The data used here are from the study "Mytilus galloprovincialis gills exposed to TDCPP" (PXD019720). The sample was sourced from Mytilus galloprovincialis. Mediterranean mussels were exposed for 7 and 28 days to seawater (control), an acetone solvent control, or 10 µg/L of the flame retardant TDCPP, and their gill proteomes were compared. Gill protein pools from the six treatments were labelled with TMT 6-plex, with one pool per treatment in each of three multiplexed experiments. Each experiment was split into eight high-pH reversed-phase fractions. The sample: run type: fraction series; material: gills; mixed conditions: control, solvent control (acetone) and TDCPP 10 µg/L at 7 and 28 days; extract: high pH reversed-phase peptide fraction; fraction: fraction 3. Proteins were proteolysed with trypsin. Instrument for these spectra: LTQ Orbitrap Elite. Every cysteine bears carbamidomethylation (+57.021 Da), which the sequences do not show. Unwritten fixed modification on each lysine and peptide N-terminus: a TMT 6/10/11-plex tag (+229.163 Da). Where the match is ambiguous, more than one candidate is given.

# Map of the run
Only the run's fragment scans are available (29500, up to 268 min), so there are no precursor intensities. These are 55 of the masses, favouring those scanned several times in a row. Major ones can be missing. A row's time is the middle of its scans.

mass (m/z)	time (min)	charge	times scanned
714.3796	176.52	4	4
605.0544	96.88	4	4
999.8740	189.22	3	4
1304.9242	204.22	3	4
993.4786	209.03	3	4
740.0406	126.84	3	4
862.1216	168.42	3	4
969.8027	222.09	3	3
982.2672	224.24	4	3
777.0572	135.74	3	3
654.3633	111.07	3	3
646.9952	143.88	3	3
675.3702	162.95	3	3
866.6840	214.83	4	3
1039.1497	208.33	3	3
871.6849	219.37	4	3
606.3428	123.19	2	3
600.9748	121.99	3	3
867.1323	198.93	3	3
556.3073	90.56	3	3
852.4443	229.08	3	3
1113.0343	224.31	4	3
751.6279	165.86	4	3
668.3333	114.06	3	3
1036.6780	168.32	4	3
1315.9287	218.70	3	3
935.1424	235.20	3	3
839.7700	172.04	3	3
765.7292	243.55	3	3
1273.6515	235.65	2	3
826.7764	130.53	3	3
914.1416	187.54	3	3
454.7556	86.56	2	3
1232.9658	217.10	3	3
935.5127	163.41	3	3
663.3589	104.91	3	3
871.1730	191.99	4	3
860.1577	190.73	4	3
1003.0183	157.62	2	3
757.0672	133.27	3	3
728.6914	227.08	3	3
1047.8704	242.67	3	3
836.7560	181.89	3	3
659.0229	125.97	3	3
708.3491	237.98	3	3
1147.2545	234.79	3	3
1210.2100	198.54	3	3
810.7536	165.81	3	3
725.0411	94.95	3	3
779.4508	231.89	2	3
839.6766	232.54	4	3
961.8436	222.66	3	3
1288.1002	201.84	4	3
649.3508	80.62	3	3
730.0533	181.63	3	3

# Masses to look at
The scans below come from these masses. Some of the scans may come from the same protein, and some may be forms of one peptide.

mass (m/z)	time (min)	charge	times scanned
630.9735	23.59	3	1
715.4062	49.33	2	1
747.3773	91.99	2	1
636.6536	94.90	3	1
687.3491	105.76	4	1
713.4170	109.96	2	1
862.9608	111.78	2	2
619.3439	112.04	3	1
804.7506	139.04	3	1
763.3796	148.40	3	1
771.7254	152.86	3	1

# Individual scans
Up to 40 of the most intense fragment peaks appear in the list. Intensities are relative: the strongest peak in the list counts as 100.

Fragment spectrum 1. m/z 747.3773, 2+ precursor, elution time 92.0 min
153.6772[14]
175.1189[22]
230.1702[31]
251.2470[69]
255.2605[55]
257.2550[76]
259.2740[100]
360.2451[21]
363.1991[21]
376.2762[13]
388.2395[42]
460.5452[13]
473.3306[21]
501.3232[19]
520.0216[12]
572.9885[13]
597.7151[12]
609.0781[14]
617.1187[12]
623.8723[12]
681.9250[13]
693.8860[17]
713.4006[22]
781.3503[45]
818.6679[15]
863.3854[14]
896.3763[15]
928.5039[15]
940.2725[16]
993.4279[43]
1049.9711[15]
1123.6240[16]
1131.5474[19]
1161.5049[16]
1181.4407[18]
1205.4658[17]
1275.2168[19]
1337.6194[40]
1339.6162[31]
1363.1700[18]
Fragment assignments: 175.1189 (y1 +R), 363.1991 (y3 +ST), 781.3503 (y7), 896.3763 (y8 +D), 993.4279 (y9 +P), 388.2395 (b2 +GT), 501.3232 (b3 +I), 713.4006 (b5 +PD), 1131.5474 (b9), 360.2451 (a2), 473.3306 (a3), 230.1702 (cleaved tag)
Putative peptide: GTIPDMTADSTR
Estimated confidence: confident, 99%
Protein: Amyloid beta protein binding protein 1 (MGAL_10B009143, A0A8B6F5G2)

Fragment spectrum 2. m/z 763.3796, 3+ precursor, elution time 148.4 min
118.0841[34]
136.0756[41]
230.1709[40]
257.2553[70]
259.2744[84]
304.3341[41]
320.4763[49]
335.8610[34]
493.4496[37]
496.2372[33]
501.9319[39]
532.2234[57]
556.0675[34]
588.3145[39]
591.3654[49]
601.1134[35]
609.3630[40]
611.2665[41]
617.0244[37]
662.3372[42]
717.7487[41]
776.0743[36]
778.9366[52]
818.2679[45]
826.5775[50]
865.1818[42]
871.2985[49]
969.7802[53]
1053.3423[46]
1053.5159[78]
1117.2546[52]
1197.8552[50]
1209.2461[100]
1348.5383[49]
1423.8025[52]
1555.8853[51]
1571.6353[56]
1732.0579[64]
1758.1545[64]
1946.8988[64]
Fragment assignments: 591.3654 (y3 +TNK), 662.3372 (b4), 1053.5159 (b7 +LYD), 136.0756 (Y immonium), 230.1709 (cleaved tag)
Putative peptide: ETAMLYDPMESAETNK
Estimated confidence: tentative, 45%
Protein: Aminopeptidase (MGAL_10B092216A, A0A8B6HNS1), if the peptide is right

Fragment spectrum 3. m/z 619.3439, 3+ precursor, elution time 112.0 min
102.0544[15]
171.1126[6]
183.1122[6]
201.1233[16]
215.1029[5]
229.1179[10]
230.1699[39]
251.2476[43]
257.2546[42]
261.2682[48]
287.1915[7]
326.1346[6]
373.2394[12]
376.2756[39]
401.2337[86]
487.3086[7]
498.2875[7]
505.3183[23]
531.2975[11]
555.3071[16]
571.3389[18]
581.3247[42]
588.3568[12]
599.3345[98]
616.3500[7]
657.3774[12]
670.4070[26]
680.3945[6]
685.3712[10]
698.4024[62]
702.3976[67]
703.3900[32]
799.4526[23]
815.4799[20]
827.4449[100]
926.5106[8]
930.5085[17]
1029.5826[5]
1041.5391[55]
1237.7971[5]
Fragment assignments: 376.2756 (y1 +K), 505.3183 (y2 +E), 588.3568 (y3 +T(-18.01)), 702.3976 (y4 +N), 815.4799 (y5 +L), 930.5085 (y6 +D), 1029.5826 (y7 +V), 287.1915 (b1 +G), 401.2337 (b2 +N), 498.2875 (b3 +P), 599.3345 (b4 +T), 698.4024 (b5 +V), 827.4449 (b6 +E), 926.5106 (b7 +V), 1041.5391 (b8 +D), 487.3086 (y2-H2O), 685.3712 (y4-NH3), 581.3247 (b4-H2O), 680.3945 (b5-H2O), 373.2394 (a2), 571.3389 (a4), 670.4070 (a5), 799.4526 (a6), 183.1122 (int. TV-H2O), 201.1233 (int. TV), 215.1029 (int. VD), 229.1179 (int. VE), 102.0544 (E immonium), 230.1699 (cleaved tag)
Putative peptide: GNPTVEVDLNT(-18.01)EK
Estimated confidence: fairly confident, 90%
Protein: Enolase (MGAL_10B060766, A0A8B6C2P9)

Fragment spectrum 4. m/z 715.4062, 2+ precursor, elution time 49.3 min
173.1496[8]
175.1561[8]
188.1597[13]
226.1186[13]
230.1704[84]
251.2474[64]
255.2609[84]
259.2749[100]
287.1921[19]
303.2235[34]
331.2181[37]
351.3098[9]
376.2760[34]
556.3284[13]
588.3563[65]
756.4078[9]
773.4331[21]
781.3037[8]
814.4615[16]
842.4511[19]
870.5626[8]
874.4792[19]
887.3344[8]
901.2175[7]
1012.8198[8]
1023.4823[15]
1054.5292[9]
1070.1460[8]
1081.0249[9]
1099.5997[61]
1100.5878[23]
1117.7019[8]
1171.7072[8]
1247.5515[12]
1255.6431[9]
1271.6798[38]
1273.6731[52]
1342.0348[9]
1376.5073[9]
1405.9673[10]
Fragment assignments: 376.2760 (y1 +K), 588.3563 (y3 +PD), 773.4331 (y5 +GQ), 874.4792 (y6 +T), 1099.5997 (y8 +PQ), 331.2181 (b1 +T), 556.3284 (b3 +PQ), 842.4511 (b6 +TGQ), 1054.5292 (b8 +PD), 756.4078 (y5-NH3), 303.2235 (a1), 814.4615 (a6), 230.1704 (cleaved tag)
Putative peptide: TPQTGQPDK
Estimated confidence: confident, 98%
Protein: Tumor necrosis factor ligand superfamily member 10 (MGAL_10B073140, A0A8B6DWZ2)

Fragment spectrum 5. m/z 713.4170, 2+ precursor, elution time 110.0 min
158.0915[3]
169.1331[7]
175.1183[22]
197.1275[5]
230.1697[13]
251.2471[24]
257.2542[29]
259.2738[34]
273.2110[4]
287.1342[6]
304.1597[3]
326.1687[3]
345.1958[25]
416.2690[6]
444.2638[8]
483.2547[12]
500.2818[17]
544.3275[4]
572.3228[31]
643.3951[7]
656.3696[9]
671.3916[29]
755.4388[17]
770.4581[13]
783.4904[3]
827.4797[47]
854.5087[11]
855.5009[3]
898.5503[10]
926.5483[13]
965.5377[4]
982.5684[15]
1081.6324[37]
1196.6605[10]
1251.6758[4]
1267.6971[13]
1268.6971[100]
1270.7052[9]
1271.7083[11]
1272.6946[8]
Fragment assignments: 175.1183 (y1 +R), 304.1597 (y2 +E), 500.2818 (y4 +PV), 656.3696 (y6 +GV), 755.4388 (y7 +V), 854.5087 (y8 +V), 982.5684 (y9 +Q), 1081.6324 (y10 +V), 345.1958 (b1 +D), 444.2638 (b2 +V), 572.3228 (b3 +Q), 671.3916 (b4 +V), 770.4581 (b5 +V), 827.4797 (b6 +G), 926.5483 (b7 +V), 158.0915 (y1-NH3), 287.1342 (y2-NH3), 483.2547 (y4-NH3), 965.5377 (y9-NH3), 416.2690 (a2), 544.3275 (a3), 643.3951 (a4), 898.5503 (a7), 169.1331 (int. VP-CO), 197.1275 (int. VP), 326.1687 (int. PVE), 230.1697 (cleaved tag)
Putative peptide: DVQVVGVPVER
Estimated confidence: confident, 99%
Protein: AMP-binding enzyme C-terminal domain-containing protein (MGAL_10B090690, A0A8B6BU03)

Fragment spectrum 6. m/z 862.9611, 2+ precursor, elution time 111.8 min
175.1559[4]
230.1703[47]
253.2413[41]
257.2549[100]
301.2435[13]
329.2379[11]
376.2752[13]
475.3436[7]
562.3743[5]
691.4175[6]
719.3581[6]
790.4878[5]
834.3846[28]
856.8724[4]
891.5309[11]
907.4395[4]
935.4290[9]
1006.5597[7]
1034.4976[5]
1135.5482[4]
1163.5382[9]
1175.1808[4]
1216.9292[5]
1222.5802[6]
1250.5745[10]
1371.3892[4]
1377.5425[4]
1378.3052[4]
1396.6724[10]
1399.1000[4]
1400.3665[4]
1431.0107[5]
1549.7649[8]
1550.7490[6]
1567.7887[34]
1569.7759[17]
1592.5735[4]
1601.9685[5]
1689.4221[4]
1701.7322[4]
Fragment assignments: 376.2752 (y1 +K), 475.3436 (y2 +V), 562.3743 (y3 +S), 691.4175 (y4 +Q(+0.98)), 790.4878 (y5 +V), 935.4290 (b6), 1034.4976 (b7 +V), 1163.5382 (b8 +Q(+0.98)), 1250.5745 (b9 +S), 907.4395 (a6), 1135.5482 (a8), 1222.5802 (a9), 230.1703 (cleaved tag)
Putative peptide: M(+15.99)SNEDLVQ(+0.98)SVK
Estimated confidence: leaning, 80%
Protein: Amyloid beta protein binding protein 1 (MGAL_10B009143, A0A8B6F5G2), if the peptide is right

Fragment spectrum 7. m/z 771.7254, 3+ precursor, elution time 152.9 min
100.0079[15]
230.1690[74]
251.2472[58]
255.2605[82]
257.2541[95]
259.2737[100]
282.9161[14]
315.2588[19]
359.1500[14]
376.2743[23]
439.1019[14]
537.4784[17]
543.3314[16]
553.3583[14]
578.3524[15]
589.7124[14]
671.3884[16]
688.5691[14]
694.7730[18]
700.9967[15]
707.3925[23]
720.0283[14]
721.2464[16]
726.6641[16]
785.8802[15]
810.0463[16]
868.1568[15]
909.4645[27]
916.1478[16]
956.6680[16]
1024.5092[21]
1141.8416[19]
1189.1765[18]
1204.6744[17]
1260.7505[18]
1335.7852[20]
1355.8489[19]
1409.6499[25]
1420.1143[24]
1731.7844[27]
Fragment assignments: 376.2743 (y1 +K), 578.3524 (y3 +AM), 707.3925 (y4 +E), 909.4645 (y6 +MA), 543.3314 (b3 +IAE), 671.3884 (b4 +Q), 315.2588 (a1), 230.1690 (cleaved tag)
Putative peptide: IAEQAERFDDMAEAMK
Estimated confidence: fairly confident, 90%
Protein: 14-3-3 protein epsilon (MGAL_10B073787, A0A8B6CCD5)

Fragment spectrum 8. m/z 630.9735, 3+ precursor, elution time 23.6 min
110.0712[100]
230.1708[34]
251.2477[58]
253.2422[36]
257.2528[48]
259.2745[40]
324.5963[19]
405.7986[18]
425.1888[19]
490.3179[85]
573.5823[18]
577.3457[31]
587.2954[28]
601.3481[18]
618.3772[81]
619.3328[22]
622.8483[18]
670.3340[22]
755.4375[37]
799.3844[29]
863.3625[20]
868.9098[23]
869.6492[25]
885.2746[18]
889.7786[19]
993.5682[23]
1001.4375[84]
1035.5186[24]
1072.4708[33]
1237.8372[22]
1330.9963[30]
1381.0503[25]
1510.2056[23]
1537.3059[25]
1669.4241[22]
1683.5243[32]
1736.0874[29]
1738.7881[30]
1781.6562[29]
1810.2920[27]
Fragment assignments: 490.3179 (y2 +NK), 618.3772 (y3 +Q), 755.4375 (y4 +H), 587.2954 (b4), 863.3625 (b6 +M(+15.99)E), 601.3481 (y3-NH3), 670.3340 (b5-CH4SO), 1001.4375 (b8-CH4SO), 1072.4708 (b9-CH4SO), 110.0712 (H immonium), 230.1708 (cleaved tag)
Putative peptide: GGENM(+15.99)ESDAHQNK
Estimated confidence: fairly confident, 90%
Protein: p24 family protein beta-1 (MGAL_10B033489, A0A8B6CIC8)

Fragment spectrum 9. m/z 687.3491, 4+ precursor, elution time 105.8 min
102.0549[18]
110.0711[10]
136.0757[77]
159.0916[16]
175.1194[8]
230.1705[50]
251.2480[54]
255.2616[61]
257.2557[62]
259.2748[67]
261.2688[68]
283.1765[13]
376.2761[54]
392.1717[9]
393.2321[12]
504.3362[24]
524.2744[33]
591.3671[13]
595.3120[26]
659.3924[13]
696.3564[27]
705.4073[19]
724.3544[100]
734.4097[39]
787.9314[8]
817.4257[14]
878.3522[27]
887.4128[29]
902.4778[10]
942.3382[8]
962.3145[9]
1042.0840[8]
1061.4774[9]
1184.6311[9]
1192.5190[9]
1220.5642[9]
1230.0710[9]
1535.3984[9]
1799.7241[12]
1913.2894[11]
Fragment assignments: 376.2761 (y1 +K), 504.3362 (y2 +Q), 591.3671 (y3 +S), 705.4073 (y4 +N), 393.2321 (b1 +Y), 524.2744 (b2 +M), 595.3120 (b3 +A), 724.3544 (b4 +E), 887.4128 (b5 +Y), 1061.4774 (b7 +SS), 817.4257 (y5-NH3), 696.3564 (a4), 102.0549 (E immonium), 136.0757 (Y immonium), 230.1705 (cleaved tag)
Putative peptide: YMAEYSSEEARPGIVENSQK
Estimated confidence: confident, 99%
Protein: 14-3-3 protein epsilon (MGAL_10B073787, A0A8B6CCD5)

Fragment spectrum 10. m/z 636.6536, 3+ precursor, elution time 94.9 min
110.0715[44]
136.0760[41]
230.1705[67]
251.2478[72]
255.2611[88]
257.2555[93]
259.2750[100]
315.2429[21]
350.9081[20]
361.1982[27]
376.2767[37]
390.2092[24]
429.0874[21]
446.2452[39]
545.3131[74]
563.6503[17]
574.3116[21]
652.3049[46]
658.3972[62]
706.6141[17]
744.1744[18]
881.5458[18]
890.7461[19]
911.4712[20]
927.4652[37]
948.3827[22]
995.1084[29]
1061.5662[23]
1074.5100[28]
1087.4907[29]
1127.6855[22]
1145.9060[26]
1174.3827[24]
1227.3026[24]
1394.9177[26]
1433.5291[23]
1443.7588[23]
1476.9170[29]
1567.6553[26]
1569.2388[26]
Fragment assignments: 390.2092 (y3 +QSR), 652.3049 (y5 +FD), 1087.4907 (y10), 446.2452 (b2 +DT), 545.3131 (b3 +V), 658.3972 (b4 +L), 110.0715 (H immonium), 136.0760 (Y immonium), 230.1705 (cleaved tag)
Putative peptide: DTVLYSGPGHFDQSR
Estimated confidence: fairly confident, 90%
Protein: Uncharacterized protein (MGAL_10B055846, A0A8B6FNK9)

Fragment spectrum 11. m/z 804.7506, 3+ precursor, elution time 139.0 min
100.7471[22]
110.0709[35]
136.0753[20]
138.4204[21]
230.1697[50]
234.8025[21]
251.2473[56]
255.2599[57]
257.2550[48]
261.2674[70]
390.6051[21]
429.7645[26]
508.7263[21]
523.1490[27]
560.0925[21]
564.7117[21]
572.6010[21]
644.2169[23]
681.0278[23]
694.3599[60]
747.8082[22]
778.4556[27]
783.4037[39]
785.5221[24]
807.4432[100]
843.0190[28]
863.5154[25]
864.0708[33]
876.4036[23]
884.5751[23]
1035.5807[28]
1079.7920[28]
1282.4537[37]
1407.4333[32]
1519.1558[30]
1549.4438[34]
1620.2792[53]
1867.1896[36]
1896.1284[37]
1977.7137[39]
Fragment assignments: -
Putative peptide: not identified

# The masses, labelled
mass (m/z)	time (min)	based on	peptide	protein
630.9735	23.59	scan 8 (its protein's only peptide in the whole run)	GGENM(+15.99)ESDAHQNK	p24 family protein beta-1 (A0A8B6CIC8) (rests on one peptide)
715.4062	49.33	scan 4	TPQTGQPDK	Tumor necrosis factor ligand superfamily member 10 (A0A8B6DWZ2)
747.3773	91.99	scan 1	GTIPDMTADSTR	Amyloid beta protein binding protein 1 (A0A8B6F5G2)
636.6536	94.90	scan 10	DTVLYSGPGHFDQSR	Uncharacterized protein (A0A8B6FNK9)
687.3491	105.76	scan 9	YMAEYSSEEARPGIVENSQK	14-3-3 protein epsilon (A0A8B6CCD5)
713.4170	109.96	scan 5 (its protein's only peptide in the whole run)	DVQVVGVPVER	AMP-binding enzyme C-terminal domain-containing protein (A0A8B6BU03) (rests on one peptide)
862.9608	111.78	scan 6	M(+15.99)SNEDLVQ(+0.98)SVK (uncertain)	Amyloid beta protein binding protein 1 (A0A8B6F5G2), if the peptide is right
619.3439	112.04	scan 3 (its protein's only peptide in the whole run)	GNPTVEVDLNT(-18.01)EK	Enolase (A0A8B6C2P9) (rests on one peptide)
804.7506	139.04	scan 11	unknown	-
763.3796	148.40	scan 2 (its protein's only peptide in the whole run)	ETAMLYDPMESAETNK (only a guess)	Aminopeptidase (A0A8B6HNS1), if the peptide is right (rests on one peptide)
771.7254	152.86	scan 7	IAEQAERFDDMAEAMK	14-3-3 protein epsilon (A0A8B6CCD5)

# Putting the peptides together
- Scans 7 and 9: 2 peptides of 14-3-3 protein epsilon (MGAL_10B073787, A0A8B6CCD5). These scans cover residues 15-30 and 136-155 of its 248 residues.